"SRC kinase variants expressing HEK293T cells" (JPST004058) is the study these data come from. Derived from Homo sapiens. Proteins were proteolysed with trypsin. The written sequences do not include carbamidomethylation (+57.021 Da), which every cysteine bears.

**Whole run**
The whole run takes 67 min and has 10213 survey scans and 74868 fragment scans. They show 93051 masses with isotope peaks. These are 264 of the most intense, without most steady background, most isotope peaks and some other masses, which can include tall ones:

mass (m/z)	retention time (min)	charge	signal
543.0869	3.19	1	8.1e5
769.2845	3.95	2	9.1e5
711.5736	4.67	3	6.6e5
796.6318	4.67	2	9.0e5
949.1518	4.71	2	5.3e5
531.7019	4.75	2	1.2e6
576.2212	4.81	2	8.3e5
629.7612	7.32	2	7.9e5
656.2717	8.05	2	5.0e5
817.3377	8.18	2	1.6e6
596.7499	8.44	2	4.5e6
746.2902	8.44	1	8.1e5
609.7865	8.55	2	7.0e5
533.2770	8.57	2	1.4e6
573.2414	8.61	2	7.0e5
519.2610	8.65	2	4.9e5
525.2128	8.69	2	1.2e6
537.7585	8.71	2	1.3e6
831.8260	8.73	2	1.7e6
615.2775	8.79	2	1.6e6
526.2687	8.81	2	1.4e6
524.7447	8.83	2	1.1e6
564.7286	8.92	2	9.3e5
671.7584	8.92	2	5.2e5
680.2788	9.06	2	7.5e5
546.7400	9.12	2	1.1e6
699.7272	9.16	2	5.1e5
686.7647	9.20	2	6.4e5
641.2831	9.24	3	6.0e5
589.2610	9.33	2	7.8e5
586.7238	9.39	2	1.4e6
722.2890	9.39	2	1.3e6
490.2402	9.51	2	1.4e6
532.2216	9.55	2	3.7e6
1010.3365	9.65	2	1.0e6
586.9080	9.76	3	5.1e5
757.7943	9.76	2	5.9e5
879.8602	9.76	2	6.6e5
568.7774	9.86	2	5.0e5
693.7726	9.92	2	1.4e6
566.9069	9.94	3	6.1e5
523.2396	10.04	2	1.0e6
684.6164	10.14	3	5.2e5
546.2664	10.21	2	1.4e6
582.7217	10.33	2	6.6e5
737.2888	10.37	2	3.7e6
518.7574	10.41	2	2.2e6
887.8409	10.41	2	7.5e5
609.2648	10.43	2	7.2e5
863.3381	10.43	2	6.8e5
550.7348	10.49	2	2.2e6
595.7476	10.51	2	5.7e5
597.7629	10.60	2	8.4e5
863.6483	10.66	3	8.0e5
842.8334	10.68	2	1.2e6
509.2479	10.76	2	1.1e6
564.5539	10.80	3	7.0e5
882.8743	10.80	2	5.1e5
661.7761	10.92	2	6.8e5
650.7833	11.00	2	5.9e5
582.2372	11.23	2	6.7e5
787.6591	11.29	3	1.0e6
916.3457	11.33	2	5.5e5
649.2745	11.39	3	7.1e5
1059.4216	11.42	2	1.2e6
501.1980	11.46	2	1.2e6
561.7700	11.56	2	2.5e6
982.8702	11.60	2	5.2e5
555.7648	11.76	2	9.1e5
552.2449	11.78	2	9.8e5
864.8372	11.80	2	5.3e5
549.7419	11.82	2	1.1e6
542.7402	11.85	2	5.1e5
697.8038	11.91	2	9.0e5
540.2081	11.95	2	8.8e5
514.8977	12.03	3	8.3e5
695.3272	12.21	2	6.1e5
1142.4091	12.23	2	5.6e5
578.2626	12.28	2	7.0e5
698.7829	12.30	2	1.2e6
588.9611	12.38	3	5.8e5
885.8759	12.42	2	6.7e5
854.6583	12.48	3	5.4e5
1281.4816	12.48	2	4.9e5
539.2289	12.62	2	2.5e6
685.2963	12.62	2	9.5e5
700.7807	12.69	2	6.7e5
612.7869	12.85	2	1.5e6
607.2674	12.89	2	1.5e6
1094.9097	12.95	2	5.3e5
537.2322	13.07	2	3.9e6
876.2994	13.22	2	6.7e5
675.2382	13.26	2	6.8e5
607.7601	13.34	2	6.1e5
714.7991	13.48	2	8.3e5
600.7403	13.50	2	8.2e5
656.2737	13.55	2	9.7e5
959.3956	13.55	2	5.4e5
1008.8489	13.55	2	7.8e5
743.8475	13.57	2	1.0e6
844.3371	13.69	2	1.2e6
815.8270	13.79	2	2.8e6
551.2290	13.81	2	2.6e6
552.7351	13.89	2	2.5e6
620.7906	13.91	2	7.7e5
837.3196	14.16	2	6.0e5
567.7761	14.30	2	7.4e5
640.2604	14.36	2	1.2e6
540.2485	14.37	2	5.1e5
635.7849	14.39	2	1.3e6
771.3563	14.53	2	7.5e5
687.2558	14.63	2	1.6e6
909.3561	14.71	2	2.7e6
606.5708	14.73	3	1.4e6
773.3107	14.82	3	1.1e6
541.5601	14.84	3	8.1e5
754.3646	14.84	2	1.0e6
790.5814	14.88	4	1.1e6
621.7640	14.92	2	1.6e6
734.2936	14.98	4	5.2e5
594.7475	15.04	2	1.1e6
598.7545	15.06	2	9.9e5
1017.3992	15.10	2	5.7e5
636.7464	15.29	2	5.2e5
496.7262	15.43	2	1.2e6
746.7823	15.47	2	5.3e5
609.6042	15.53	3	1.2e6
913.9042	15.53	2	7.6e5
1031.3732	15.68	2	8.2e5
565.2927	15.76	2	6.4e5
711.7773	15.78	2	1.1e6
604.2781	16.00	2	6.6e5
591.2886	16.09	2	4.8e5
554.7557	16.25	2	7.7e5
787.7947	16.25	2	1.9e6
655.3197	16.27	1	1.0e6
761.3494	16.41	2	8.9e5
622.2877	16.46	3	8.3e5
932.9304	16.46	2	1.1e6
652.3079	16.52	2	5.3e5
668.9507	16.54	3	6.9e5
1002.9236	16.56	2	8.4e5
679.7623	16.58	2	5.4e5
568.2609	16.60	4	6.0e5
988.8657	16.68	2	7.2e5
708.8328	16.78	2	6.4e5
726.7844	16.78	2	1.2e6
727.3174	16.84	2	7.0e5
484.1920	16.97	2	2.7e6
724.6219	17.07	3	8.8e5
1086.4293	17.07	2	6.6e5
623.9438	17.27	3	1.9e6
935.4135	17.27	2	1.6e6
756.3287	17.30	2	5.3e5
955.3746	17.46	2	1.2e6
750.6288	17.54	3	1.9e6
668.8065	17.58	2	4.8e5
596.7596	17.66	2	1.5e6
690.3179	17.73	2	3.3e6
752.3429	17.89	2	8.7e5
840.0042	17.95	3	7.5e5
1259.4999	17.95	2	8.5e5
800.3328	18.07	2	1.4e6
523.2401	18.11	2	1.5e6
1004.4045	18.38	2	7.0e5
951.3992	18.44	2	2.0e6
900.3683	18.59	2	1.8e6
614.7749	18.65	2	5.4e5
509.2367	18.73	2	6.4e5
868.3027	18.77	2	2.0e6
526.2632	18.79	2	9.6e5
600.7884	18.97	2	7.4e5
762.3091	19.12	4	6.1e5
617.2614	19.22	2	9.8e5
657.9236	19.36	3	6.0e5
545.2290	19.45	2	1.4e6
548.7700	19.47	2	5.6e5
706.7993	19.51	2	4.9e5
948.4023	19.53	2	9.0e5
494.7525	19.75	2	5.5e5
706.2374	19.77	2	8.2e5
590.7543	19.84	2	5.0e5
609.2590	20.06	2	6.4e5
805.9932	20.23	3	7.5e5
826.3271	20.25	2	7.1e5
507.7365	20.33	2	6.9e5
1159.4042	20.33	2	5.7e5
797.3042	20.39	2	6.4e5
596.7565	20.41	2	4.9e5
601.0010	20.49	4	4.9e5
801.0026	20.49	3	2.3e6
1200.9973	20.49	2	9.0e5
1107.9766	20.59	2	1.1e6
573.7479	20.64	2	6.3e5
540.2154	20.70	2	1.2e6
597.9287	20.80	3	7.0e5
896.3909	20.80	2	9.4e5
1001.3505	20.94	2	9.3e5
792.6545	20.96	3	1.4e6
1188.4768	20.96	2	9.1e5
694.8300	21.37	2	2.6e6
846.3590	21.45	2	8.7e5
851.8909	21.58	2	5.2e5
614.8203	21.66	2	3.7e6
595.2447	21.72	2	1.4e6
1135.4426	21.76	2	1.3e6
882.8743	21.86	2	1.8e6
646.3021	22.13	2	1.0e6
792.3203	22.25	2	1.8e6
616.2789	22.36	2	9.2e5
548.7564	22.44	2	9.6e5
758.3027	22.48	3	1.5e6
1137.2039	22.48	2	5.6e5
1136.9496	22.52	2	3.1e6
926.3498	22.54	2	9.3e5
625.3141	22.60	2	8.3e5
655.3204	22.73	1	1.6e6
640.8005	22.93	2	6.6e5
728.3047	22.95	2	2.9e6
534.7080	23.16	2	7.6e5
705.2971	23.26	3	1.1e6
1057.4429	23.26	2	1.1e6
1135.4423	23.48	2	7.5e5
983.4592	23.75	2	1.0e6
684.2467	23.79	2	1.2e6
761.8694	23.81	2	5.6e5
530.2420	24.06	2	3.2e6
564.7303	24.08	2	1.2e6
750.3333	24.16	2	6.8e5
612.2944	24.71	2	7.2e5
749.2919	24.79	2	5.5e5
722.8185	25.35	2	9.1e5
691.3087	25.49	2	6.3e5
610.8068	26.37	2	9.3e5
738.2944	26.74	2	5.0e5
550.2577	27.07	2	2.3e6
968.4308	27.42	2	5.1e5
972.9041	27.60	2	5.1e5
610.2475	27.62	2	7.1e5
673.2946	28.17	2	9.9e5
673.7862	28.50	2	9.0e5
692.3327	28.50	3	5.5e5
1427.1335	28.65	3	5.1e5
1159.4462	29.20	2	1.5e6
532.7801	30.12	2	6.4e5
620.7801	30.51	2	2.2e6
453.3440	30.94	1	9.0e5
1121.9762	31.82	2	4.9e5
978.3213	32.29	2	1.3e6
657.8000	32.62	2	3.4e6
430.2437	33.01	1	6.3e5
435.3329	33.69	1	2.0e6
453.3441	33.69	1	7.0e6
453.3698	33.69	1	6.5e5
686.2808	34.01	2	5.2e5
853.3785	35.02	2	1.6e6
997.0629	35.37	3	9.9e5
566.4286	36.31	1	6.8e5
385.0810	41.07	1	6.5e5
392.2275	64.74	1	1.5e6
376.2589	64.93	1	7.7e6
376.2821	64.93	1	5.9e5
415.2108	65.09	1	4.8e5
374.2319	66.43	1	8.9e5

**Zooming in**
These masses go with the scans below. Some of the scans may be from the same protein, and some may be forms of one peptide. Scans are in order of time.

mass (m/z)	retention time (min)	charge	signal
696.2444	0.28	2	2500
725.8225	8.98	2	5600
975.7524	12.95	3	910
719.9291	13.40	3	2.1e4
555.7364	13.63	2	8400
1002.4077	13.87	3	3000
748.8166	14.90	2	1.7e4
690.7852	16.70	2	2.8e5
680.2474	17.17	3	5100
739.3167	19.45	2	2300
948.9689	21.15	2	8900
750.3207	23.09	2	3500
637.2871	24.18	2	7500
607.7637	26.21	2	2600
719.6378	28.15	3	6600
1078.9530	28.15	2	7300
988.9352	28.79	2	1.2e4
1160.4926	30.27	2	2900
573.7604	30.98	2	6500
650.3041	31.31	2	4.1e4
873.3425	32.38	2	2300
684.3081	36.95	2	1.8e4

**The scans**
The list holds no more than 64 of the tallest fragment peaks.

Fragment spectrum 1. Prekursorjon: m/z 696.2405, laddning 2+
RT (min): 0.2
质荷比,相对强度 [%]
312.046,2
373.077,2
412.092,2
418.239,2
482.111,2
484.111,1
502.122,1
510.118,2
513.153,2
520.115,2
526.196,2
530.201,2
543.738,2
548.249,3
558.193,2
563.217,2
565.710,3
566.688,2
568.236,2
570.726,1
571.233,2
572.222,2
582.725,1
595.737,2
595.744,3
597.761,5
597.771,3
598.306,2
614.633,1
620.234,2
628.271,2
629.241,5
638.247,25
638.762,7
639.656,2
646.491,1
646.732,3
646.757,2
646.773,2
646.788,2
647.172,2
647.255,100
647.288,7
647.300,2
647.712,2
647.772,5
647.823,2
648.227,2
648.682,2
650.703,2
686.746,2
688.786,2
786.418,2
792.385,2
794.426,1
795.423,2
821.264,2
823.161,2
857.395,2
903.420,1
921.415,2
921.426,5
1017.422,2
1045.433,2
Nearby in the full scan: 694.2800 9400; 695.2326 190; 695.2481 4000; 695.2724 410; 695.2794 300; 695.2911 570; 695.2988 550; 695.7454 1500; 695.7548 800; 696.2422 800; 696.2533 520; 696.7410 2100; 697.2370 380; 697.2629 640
Possible sequences: none found

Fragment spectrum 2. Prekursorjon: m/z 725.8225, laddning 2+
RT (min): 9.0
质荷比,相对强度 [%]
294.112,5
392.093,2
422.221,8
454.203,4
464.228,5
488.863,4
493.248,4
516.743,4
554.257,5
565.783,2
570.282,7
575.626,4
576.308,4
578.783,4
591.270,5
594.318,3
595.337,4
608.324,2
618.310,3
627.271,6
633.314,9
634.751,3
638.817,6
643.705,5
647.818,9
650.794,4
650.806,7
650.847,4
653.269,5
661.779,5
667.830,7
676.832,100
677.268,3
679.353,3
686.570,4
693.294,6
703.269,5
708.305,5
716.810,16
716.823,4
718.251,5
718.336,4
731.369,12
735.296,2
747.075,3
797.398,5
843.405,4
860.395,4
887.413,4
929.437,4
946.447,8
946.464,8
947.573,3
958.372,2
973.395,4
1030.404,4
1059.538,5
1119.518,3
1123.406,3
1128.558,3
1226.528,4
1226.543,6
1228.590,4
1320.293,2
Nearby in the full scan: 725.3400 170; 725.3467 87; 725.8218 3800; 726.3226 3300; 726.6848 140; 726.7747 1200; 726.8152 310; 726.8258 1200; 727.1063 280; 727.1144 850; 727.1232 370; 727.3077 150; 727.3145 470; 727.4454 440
Possible sequences:
1. SHS(ph)LSQHTATSSK: 90%
2. S(ph)HSLSQHTATSSK: 10%
Same sequence; the site is what is uncertain.
Assigned peaks, taking the likeliest candidate: 392.093 is b3; 422.221 is y4; 454.203 is SQHT internal; 516.743 is b10-H3PO4++; 576.308 is y6-H2O; 594.318 is y6; 633.314 is y12-H3PO4++; 676.832 is parent-H3PO4++; 716.810 is parent-H2O++; 731.369 is y7; 860.395 is b8-H3PO4; 929.437 is y9-NH3; 946.464 is y9; 958.372 is b8; 1059.538 is y10; 1119.518 is b11-H3PO4; 1128.558 is y11-H3PO4; 1226.543 is y11

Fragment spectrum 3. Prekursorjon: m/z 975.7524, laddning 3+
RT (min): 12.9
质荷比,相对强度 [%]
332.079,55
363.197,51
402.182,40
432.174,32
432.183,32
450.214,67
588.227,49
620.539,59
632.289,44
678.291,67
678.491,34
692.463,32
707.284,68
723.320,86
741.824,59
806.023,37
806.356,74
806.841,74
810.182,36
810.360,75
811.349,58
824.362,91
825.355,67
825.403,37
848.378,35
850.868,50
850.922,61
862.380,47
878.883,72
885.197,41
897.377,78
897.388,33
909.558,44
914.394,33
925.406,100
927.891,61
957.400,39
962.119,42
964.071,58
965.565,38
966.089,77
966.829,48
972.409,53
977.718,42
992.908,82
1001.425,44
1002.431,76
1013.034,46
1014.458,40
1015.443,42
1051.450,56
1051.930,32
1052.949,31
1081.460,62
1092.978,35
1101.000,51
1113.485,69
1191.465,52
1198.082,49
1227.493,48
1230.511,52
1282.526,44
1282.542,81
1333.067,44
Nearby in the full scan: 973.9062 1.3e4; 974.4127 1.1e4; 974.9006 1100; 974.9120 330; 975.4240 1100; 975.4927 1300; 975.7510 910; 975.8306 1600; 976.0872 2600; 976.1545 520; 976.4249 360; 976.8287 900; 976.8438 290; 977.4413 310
Possible sequences:
1. SSSTSSSTVTSSAGSEQQNQSSSGSESTDK: 90%
Assigned peaks: 432.174 is b5-H2O; 450.214 is y4; 707.284 is b8-H2O; 723.320 is y7; 741.824 is y14++; 806.356 is b9-H2O; 810.360 is y8; 824.362 is b9; 897.377 is y9; 925.406 is b10; 957.400 is y19++; 1051.450 is y21++; 1081.460 is b12-H2O

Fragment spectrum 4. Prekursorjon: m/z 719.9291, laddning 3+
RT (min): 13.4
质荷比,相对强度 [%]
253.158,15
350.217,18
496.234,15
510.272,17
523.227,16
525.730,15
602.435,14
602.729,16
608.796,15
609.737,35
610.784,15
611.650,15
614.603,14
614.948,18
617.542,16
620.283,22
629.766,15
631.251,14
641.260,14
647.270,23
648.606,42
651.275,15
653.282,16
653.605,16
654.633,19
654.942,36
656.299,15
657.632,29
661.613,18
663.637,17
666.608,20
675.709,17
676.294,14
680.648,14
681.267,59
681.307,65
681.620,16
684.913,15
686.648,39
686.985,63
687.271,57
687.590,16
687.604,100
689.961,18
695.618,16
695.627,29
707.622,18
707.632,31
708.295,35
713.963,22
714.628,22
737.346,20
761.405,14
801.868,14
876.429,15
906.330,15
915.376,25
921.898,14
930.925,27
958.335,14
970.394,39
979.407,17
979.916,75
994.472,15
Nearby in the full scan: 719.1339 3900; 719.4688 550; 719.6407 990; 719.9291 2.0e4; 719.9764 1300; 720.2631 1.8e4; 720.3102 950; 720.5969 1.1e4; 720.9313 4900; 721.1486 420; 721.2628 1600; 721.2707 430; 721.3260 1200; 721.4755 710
Possible sequences:
1. HIVS(ph)NDS(ph)SDSDDESHEPK: 10%
2. HIVS(ph)NDSSDS(ph)DDESHEPK: 10%
3. HIVS(ph)NDSS(ph)DSDDESHEPK: 10%
4. HIVSNDSSDS(ph)DDES(ph)HEPK: 5%
Same sequence; the site is what is uncertain.
Assigned peaks, taking the likeliest candidate: 350.217 is b3; 510.272 is y4; 631.251 is b5; 687.271 is parent-H3PO4+++; 687.604 is parent-H3PO4+++ isotope

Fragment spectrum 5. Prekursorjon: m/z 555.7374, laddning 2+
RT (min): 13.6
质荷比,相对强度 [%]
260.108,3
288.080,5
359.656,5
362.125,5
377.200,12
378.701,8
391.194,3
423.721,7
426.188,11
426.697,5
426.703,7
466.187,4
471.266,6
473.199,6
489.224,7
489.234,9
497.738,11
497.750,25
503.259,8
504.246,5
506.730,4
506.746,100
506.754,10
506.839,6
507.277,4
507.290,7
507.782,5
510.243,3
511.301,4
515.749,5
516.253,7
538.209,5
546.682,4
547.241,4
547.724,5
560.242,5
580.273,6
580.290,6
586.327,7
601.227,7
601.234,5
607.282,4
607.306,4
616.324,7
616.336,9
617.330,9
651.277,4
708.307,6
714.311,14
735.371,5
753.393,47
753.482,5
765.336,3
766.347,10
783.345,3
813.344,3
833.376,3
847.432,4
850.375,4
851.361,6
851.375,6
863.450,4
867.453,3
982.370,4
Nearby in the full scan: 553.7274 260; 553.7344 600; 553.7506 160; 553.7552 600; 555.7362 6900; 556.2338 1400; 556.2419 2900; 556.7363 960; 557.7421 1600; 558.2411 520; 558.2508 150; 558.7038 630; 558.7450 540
Possible sequences:
1. MQHLSEGT(ph)K: 80%
2. MQHLS(ph)EGTK: 20%
Same sequence; the site is what is uncertain.
Assigned peaks, taking the likeliest candidate: 260.108 is b2; 377.200 is y7-H3PO4++; 426.188 is y7++; 506.746 is parent-H3PO4++; 510.243 is b4; 601.227 is y5; 616.324 is y6-H3PO4; 708.307 is b6-H2O; 714.311 is y6; 753.393 is y7-H3PO4; 765.336 is b7-H2O; 783.345 is b7; 851.361 is y7

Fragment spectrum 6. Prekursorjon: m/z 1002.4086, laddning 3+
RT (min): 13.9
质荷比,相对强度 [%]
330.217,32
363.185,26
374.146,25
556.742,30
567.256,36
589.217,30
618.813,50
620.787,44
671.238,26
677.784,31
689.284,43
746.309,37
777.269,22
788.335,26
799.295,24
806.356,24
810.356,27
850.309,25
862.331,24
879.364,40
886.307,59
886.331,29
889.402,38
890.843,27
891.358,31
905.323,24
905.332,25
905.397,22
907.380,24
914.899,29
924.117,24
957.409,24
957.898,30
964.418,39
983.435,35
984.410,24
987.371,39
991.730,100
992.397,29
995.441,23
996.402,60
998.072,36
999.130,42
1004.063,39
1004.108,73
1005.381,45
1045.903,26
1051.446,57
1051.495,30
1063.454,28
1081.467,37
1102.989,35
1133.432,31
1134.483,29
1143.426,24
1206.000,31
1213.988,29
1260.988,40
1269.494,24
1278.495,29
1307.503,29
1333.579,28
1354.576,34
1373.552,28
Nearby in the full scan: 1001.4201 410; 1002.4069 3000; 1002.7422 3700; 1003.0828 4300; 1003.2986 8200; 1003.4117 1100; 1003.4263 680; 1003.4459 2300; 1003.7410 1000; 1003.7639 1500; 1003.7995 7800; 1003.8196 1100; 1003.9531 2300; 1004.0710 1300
Possible sequences:
1. S(ph)SSTSSSTVTSSAGSEQQNQSSSGSESTDK: 15%
2. SSSTSSS(ph)TVTSSAGSEQQNQSSSGSESTDK: 15%
3. SSSTSS(ph)STVTSSAGSEQQNQSSSGSESTDK: 15%
4. SSSTS(ph)SSTVTSSAGSEQQNQSSSGSESTDK: 15%
Same sequence; the site is what is uncertain.
Assigned peaks, taking the likeliest candidate: 363.185 is y3; 556.742 is y11++; 677.784 is y13++; 806.356 is b9-H3PO4; 810.356 is y8; 879.364 is y9-H2O; 886.307 is b9-H2O; 957.409 is y19++; 984.410 is y10; 987.371 is b10-H2O; 992.397 is y20-NH3++; 996.402 is parent-H2O+++; 1005.381 is b10; 1051.446 is y21++; 1081.467 is b12-H3PO4; 1307.503 is b14; 1354.576 is y13

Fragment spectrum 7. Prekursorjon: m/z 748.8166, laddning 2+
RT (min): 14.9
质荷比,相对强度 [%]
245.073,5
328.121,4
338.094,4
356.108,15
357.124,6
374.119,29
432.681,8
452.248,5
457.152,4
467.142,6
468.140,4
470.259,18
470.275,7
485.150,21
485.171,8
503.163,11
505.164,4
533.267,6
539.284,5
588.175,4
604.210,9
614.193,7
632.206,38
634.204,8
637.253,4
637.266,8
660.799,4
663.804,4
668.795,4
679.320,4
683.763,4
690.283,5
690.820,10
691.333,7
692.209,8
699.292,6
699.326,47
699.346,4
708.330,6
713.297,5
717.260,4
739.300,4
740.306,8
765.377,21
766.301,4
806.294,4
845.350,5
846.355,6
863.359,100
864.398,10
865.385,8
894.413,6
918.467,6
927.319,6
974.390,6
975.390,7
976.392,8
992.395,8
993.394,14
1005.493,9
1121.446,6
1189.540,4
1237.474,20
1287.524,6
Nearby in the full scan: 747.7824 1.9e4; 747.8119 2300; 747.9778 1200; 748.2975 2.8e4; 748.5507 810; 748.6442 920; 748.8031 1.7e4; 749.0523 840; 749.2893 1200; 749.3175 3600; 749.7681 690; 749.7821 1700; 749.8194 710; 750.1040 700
Possible sequences: unassigned

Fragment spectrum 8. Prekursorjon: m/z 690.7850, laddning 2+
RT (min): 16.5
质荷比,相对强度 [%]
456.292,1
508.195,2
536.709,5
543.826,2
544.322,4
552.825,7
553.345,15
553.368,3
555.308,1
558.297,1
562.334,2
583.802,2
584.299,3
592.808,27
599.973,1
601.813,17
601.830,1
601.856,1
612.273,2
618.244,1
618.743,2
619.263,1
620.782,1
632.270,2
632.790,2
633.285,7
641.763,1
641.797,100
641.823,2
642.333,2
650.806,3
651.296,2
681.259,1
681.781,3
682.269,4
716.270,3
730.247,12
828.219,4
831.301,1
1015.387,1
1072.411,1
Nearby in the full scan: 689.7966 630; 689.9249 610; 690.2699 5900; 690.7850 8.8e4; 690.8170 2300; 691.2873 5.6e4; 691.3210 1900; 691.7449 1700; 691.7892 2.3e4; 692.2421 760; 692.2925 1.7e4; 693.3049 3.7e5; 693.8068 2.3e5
Possible sequences: not identified

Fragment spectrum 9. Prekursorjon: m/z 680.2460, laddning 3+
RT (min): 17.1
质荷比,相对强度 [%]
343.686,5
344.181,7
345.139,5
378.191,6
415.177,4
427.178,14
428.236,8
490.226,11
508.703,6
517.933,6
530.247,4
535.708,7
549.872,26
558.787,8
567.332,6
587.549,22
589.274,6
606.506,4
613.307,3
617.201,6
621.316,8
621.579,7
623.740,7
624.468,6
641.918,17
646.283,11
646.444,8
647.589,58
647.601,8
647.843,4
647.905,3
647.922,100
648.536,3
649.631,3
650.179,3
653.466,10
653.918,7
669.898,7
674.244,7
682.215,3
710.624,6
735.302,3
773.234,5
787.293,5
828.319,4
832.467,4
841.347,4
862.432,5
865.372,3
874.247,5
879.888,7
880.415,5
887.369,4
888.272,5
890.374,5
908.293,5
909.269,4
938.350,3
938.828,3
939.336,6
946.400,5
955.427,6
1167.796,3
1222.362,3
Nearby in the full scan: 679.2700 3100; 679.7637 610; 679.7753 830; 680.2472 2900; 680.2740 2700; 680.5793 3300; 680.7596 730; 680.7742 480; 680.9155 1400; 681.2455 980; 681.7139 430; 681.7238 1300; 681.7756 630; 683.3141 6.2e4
Possible sequences:
1. YDDY(ph)RDYDS(ph)PERER: 55%
2. Y(ph)DDYRDYDS(ph)PERER: 20%
3. YDDYRDY(ph)DS(ph)PERER: 10%
Same sequence; the site is what is uncertain.
Assigned peaks, taking the likeliest candidate: 343.686 is y5++; 378.191 is y6-H3PO4++; 427.178 is y6++; 623.740 is y9++; 647.589 is parent-H3PO4+++; 674.244 is parent-H2O+++; 908.293 is b6; 938.350 is y13++

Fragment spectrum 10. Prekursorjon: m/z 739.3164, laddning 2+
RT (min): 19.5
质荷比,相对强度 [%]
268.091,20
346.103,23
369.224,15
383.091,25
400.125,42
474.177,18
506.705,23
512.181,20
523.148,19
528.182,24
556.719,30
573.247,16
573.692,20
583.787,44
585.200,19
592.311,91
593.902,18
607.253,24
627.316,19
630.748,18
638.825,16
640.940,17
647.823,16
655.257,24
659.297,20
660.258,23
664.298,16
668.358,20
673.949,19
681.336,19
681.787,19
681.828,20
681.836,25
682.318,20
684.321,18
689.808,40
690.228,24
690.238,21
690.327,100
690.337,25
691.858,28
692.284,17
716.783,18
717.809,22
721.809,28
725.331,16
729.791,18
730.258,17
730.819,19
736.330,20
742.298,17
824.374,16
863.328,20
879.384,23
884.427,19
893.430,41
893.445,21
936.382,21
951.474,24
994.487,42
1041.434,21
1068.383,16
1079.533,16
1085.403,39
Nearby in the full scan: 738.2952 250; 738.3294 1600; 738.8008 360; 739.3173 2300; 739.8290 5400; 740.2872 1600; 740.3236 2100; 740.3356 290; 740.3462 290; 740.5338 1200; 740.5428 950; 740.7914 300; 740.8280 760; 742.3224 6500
Possible sequences:
1. S(ph)QSTTSDVPANYK: 65%
2. SQS(ph)TTSDVPANYK: 20%
Same sequence; the site is what is uncertain.
Assigned peaks, taking the likeliest candidate: 383.091 is b3; 585.200 is b5; 592.311 is y5; 690.327 is parent-H3PO4++; 893.430 is y8; 994.487 is y9

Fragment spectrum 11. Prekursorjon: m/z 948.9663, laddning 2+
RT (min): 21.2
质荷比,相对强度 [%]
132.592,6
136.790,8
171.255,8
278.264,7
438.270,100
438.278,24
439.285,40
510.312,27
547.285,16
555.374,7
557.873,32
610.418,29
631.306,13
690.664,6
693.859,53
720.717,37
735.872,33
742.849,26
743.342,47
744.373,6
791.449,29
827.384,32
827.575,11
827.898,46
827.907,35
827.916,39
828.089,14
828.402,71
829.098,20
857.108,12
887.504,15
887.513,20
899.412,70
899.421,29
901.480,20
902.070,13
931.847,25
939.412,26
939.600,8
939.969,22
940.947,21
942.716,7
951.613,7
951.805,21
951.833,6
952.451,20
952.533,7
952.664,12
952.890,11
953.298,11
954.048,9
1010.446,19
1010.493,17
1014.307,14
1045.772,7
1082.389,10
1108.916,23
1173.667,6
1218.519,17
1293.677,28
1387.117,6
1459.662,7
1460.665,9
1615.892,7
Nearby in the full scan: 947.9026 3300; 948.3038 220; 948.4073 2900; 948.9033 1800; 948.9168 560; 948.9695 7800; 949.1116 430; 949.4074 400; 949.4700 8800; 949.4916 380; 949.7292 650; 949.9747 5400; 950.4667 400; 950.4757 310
Possible sequences:
1. NKPGPY(ph)SSVPPPSAPPPK: 45%
2. NKPGPYSS(ph)VPPPSAPPPK: 15%
Same sequence; the site is what is uncertain.
Assigned peaks, taking the likeliest candidate: 438.270 is y4; 827.384 is b16++; 827.898 is y16++; 887.504 is y9; 939.969 is parent-H2O++; 1010.446 is b9; 1459.662 is b14; 1460.665 is b14 isotope

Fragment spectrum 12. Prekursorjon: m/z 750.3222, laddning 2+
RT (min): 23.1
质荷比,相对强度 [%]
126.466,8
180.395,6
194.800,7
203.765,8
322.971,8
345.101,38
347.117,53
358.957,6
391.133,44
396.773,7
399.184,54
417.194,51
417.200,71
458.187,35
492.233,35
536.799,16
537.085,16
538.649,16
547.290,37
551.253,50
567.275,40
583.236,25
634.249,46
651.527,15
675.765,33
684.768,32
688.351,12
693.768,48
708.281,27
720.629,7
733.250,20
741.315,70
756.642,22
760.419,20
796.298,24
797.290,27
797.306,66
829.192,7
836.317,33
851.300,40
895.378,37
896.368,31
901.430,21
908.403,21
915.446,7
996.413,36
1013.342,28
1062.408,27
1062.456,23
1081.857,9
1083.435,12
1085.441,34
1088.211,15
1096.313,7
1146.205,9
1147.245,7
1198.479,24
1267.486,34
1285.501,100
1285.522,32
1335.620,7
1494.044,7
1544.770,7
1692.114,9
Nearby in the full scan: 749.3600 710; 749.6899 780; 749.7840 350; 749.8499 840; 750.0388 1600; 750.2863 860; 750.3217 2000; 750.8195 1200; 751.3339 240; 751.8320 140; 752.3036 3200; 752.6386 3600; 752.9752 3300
Possible sequences:
1. LTSDSTVY(ph)DYAGK: 80%
2. LTSDSTVYDY(ph)AGK: 20%
Same sequence; the site is what is uncertain.
Assigned peaks, taking the likeliest candidate: 399.184 is b4-H2O; 417.200 is b4; 634.249 is y11-H2O++; 684.768 is y12-H2O++; 693.768 is y12++; 741.315 is parent-H2O++; 796.298 is y6; 996.413 is y8; 1062.408 is b9; 1083.435 is y9; 1198.479 is y10; 1267.486 is y11-H2O; 1285.501 is y11

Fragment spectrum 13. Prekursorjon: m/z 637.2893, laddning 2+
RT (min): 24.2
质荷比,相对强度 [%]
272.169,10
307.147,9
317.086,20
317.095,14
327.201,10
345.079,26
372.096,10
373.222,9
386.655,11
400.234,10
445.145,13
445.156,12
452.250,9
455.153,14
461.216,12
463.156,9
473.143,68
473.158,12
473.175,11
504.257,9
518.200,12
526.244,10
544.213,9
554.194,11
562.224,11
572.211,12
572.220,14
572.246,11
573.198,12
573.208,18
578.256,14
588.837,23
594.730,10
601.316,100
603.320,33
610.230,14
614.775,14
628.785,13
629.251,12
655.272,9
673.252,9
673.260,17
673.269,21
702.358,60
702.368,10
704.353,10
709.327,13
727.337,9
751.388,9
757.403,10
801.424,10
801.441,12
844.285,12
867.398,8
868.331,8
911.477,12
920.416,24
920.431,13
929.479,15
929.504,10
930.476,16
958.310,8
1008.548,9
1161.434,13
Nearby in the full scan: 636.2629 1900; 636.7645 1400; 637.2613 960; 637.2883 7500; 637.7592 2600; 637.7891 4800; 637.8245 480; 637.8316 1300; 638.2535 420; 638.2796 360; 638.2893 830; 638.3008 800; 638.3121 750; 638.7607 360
Possible sequences:
1. TY(ph)QVTPMTPR: 99%
Assigned peaks: 272.169 is y2; 317.086 is a2; 345.079 is b2; 372.096 is Y(ph)Q internal; 373.222 is y3; 445.145 is a3; 473.143 is b3; 504.257 is y4; 544.213 is a4; 554.194 is b4-H2O; 572.211 is b4; 578.256 is y9-NH3++; 601.316 is y5; 673.260 is b5; 702.358 is y6; 801.424 is y7; 911.477 is y8-H2O; 929.479 is y8; 930.476 is y8 isotope

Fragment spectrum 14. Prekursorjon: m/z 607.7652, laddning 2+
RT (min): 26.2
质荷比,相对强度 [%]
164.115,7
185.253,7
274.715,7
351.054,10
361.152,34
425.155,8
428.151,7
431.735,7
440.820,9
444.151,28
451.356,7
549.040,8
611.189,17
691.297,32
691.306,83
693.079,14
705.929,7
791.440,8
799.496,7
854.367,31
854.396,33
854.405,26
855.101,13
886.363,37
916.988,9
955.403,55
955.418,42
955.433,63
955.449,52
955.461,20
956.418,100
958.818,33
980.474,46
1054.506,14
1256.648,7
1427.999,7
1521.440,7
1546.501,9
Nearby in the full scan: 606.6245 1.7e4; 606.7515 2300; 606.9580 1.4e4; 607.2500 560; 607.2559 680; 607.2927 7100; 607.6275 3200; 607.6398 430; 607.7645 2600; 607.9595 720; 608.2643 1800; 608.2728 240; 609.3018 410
Possible sequences:
1. CVTYTSLY(ph)K: 95%
Assigned peaks: 361.152 is b3; 444.151 is SLY(ph) internal; 691.306 is y5; 854.367 is y6; 955.418 is y7

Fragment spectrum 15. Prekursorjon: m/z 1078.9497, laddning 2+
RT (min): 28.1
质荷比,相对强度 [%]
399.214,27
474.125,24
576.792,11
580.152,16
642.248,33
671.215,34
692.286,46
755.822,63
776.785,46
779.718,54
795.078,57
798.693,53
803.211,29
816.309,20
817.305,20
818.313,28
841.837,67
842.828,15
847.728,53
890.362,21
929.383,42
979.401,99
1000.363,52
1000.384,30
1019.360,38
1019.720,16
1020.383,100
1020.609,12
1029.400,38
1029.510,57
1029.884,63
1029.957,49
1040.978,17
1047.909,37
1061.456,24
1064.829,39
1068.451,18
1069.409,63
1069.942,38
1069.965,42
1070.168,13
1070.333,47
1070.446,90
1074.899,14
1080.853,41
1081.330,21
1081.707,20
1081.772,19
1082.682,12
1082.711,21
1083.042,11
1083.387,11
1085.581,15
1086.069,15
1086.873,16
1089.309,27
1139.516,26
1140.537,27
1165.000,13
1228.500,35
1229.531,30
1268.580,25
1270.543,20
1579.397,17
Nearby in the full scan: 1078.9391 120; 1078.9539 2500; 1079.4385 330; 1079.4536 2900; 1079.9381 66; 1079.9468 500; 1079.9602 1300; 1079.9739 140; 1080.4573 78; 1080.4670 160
Possible sequences:
1. LSDTTEY(ph)QPILSS(ph)YSHR: 15%
2. LS(ph)DTTEYQPILSSY(ph)SHR: 15%
3. LSDTTEY(ph)QPILSSY(ph)SHR: 15%
4. LSDTTEY(ph)QPILS(ph)SYSHR: 10%
Same sequence; the site is what is uncertain.
Assigned peaks, taking the likeliest candidate: 399.214 is y3; 474.125 is TEY(ph) internal; 755.822 is y11++; 816.309 is y6; 817.305 is y6 isotope; 929.383 is y7; 1000.363 is b8-H2O; 1029.957 is parent-H3PO4++; 1069.942 is parent-H2O++; 1070.446 is parent-NH3++; 1139.516 is y9; 1228.500 is b10

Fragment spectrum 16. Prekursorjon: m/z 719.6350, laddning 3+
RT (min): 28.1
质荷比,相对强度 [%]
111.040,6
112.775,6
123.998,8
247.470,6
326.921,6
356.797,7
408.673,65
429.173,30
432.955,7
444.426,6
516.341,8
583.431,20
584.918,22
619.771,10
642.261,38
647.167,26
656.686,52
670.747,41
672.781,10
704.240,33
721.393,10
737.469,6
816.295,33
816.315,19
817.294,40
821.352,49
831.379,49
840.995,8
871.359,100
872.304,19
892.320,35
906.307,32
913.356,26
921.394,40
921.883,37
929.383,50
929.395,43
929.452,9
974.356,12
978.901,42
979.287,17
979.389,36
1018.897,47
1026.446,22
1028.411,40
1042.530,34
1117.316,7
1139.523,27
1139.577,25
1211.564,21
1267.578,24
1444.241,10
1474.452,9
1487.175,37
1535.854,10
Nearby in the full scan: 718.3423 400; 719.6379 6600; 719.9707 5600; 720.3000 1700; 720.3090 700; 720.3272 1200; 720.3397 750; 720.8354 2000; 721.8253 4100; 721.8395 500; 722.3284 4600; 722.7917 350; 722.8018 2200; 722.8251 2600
Possible sequences:
1. LSDTTEY(ph)QPILSSY(ph)SHR: 70%
2. LSDTT(ph)EYQPILSSY(ph)SHR: 5%
3. LSDT(ph)TEYQPILSSY(ph)SHR: 5%
4. LS(ph)DTTEYQPILSSY(ph)SHR: 5%
Same sequence; the site is what is uncertain.
Assigned peaks, taking the likeliest candidate: 816.295 is y6; 872.304 is b7-H2O; 921.394 is y14++; 929.383 is y7; 978.901 is y15++; 1139.523 is y9; 1267.578 is y10

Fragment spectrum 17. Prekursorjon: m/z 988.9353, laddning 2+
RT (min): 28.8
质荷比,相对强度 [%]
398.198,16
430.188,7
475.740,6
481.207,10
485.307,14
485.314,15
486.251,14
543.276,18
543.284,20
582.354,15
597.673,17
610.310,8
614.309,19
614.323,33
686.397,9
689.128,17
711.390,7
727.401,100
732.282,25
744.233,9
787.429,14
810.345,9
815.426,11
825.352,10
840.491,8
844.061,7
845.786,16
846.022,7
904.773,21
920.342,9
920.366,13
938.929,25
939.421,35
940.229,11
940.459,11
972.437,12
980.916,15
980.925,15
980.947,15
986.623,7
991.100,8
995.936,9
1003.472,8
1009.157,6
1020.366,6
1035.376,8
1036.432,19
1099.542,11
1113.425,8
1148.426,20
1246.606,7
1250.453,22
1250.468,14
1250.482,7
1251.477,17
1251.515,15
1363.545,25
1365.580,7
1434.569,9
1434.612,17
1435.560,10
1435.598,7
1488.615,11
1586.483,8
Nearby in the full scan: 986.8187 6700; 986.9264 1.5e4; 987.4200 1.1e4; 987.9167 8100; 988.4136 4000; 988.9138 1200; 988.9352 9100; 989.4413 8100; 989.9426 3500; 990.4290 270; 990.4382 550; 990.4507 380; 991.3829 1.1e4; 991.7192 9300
Possible sequences:
1. SQIDVALSQDSTY(ph)QGER: 85%
Assigned peaks: 543.276 is b5; 614.309 is b6; 727.401 is b7; 732.282 is y5; 920.342 is y7; 1035.376 is y8; 1250.468 is y10; 1251.477 is y10 isotope; 1363.545 is y11; 1434.569 is y12; 1435.560 is y12 isotope; 1488.615 is b13

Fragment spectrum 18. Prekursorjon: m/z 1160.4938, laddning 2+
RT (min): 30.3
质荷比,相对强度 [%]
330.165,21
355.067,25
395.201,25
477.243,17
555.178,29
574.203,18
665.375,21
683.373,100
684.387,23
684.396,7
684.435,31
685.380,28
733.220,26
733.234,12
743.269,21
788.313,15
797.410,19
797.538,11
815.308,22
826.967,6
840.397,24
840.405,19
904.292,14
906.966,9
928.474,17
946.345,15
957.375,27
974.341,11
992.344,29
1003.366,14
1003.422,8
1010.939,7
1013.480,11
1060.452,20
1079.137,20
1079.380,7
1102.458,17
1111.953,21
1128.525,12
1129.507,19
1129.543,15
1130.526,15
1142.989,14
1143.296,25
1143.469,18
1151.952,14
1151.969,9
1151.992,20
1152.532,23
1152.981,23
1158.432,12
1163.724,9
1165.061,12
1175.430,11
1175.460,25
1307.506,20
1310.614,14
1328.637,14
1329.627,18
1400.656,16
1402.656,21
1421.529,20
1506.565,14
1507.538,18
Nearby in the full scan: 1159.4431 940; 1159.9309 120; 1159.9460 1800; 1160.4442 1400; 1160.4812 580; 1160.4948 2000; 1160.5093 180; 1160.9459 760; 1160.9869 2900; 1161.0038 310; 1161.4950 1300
Possible sequences:
1. SLEY(ph)CSTASIDSENPPDLNK: 85%
Assigned peaks: 330.165 is b3; 555.178 is b4-H2O; 665.375 is y6-H2O; 683.373 is y6; 733.220 is b5; 797.410 is y7; 974.341 is b8-H2O; 992.344 is b8; 1013.480 is y9; 1079.380 is b9; 1128.525 is y10; 1151.969 is parent-NH3++; 1307.506 is b11; 1310.614 is y12-H2O; 1328.637 is y12

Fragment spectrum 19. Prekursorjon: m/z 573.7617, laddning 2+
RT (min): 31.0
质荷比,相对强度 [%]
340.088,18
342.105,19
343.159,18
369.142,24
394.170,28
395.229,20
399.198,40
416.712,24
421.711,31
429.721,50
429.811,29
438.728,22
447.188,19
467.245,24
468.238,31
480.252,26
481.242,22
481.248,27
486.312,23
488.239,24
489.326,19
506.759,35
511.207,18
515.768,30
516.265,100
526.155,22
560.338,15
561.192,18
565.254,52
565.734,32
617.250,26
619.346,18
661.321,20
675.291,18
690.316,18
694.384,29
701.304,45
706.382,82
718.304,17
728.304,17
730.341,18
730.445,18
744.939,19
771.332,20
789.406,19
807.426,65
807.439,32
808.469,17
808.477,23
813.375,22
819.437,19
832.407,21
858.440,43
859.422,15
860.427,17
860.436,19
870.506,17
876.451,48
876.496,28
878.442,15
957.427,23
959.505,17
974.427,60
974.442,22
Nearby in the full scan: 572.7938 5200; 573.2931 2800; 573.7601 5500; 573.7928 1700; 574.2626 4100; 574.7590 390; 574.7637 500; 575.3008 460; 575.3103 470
Possible sequences:
1. ATS(ph)TSDMLLK: 85%
Assigned peaks: 340.088 is b3; 343.159 is b4-H3PO4; 438.728 is y8-H3PO4++; 447.188 is SDML internal; 486.312 is y4-H2O; 565.254 is parent-NH3++; 619.346 is y5; 706.382 is y6; 789.406 is y7-H2O; 807.426 is y7; 876.451 is y8-H3PO4; 974.427 is y8

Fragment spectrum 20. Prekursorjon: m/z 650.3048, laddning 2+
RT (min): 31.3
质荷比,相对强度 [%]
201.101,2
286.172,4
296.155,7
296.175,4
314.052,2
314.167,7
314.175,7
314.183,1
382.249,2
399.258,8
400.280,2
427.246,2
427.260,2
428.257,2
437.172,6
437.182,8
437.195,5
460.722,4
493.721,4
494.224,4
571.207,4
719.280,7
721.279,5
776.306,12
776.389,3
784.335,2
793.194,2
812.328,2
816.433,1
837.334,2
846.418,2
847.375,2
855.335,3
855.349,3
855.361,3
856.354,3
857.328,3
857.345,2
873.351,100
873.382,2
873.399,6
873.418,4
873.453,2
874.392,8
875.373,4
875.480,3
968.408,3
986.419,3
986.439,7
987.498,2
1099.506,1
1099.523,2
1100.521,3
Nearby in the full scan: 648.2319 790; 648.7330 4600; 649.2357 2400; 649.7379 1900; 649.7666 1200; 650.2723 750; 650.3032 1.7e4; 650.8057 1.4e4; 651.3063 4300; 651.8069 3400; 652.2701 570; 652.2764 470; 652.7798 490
Possible sequences:
1. EAIIPGSVY(ph)DR: 98%
Assigned peaks: 286.172 is a3; 296.155 is b3-H2O; 314.175 is b3; 427.260 is b4; 437.182 is y7++; 493.721 is y8++; 494.224 is y8++ isotope; 719.280 is y5; 776.306 is y6; 855.335 is y7-H2O; 873.351 is y7; 968.408 is y8-H2O; 986.439 is y8; 1099.523 is y9; 1100.521 is y9 isotope

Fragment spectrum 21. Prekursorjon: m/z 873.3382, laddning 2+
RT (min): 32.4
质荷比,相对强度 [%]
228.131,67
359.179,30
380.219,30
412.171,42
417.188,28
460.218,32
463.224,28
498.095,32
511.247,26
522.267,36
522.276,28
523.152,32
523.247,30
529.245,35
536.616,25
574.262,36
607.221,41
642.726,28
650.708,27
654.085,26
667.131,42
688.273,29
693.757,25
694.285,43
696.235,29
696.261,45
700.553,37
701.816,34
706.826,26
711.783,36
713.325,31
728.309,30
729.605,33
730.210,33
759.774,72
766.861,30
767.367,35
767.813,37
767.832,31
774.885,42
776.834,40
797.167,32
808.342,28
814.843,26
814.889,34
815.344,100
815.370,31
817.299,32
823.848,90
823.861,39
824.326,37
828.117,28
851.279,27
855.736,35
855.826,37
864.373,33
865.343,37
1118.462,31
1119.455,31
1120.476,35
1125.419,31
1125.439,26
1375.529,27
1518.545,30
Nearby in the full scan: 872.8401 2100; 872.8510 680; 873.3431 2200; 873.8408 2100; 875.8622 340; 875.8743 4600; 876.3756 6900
Possible sequences:
1. VQMTS(ph)PSS(ph)TGSPMFK with an M+1 precursor: 15%
2. VQMTS(ph)PSSTGS(ph)PMFK with an M+1 precursor: 10%
3. VQMTS(ph)PS(ph)STGSPMFK with an M+1 precursor: 5%
Same sequence; the site is what is uncertain.
Assigned peaks, taking the likeliest candidate: 228.131 is b2; 359.179 is b3; 460.218 is b4; 522.276 is y4; 529.245 is b5-H3PO4; 693.757 is y12++; 713.325 is b7-H3PO4; 767.367 is y7; 823.848 is parent-H3PO4++; 1118.462 is y10; 1125.419 is b11-H3PO4

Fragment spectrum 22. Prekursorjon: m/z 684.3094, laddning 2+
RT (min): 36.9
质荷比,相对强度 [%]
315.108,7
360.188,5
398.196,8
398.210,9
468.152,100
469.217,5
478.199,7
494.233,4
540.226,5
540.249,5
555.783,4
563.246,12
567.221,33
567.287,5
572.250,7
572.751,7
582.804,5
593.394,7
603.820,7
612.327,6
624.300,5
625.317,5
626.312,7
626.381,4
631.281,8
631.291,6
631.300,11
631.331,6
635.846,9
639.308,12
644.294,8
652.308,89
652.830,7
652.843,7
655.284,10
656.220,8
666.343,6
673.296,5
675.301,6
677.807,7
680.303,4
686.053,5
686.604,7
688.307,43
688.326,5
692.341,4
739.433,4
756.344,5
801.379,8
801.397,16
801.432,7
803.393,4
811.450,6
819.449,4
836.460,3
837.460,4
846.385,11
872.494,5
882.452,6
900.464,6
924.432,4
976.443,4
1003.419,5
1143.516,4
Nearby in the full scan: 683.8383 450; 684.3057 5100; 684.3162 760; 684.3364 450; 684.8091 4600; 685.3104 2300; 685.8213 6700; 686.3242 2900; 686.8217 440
Possible sequences:
1. (pyro)-QLY(ph)VLGHEAM(ox)K: 99%
Assigned peaks: 468.152 is b3; 494.233 is y4; 540.249 is y9-CH4SO++; 563.246 is y9-H2O++; 567.221 is b4; 567.287 is y5-CH4SO; 572.250 is y9++; 572.751 is y9++ isotope; 631.291 is y5; 652.308 is a5; 675.301 is parent-H2O++; 680.303 is b5; 688.307 is y6; 801.397 is y7; 836.460 is y8-CH4SO; 837.460 is y8-CH4SO isotope; 882.452 is y8-H2O; 900.464 is y8; 1003.419 is b8

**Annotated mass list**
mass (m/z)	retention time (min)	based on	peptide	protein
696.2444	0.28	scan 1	no label	-
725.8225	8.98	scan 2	SHS(ph)LSQHTATSSK (site uncertain)	NUP153
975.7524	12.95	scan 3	SSSTSSSTVTSSAGSEQQNQSSSGSESTDK	RYBP
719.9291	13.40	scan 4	HIVS(ph)NDS(ph)SDSDDESHEPK (only a guess)	PLA2G4A, if the peptide is right
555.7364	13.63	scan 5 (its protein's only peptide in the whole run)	MQHLSEGT(ph)K (site uncertain)	ACBD5 (rests on one peptide)
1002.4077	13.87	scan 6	S(ph)SSTSSSTVTSSAGSEQQNQSSSGSESTDK (only a guess)	RYBP, if the peptide is right
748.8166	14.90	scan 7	no label	-
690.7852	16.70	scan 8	no label	-
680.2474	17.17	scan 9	YDDY(ph)RDYDS(ph)PERER (site uncertain)	RBM5
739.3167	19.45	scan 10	S(ph)QSTTSDVPANYK (site uncertain)	TBC1D22B
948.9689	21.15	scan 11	NKPGPY(ph)SSVPPPSAPPPK (only a guess)	NOLC1, if the peptide is right
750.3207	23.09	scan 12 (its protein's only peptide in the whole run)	LTSDSTVY(ph)DYAGK (site uncertain)	COX7A2L (rests on one peptide)
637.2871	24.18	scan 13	TY(ph)QVTPMTPR	DLGAP5
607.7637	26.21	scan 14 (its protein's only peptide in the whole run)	CVTYTSLY(ph)K	TRIM26 (rests on one peptide)
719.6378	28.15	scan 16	LSDTTEY(ph)QPILSSY(ph)SHR (site uncertain)	RPRD2
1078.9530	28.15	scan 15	LSDTTEY(ph)QPILSS(ph)YSHR (only a guess)	RPRD2, if the peptide is right
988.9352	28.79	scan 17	SQIDVALSQDSTY(ph)QGER	UPF1
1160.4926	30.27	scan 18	SLEY(ph)CSTASIDSENPPDLNK	PRKDC
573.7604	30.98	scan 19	ATS(ph)TSDMLLK	RBM22
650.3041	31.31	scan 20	EAIIPGSVY(ph)DR	UPF1
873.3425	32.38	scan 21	VQMTS(ph)PSS(ph)TGSPMFK with an M+1 precursor (only a guess)	NUP153, if the peptide is right
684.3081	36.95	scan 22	(pyro)-QLY(ph)VLGHEAM(ox)K	UBA1

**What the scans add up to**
- Scans 17 and 20: 2 peptides of Regulator of nonsense transcripts 1 (UPF1, Q92900). These scans cover residues 950-960 and 1100-1116 of its 1129 residues.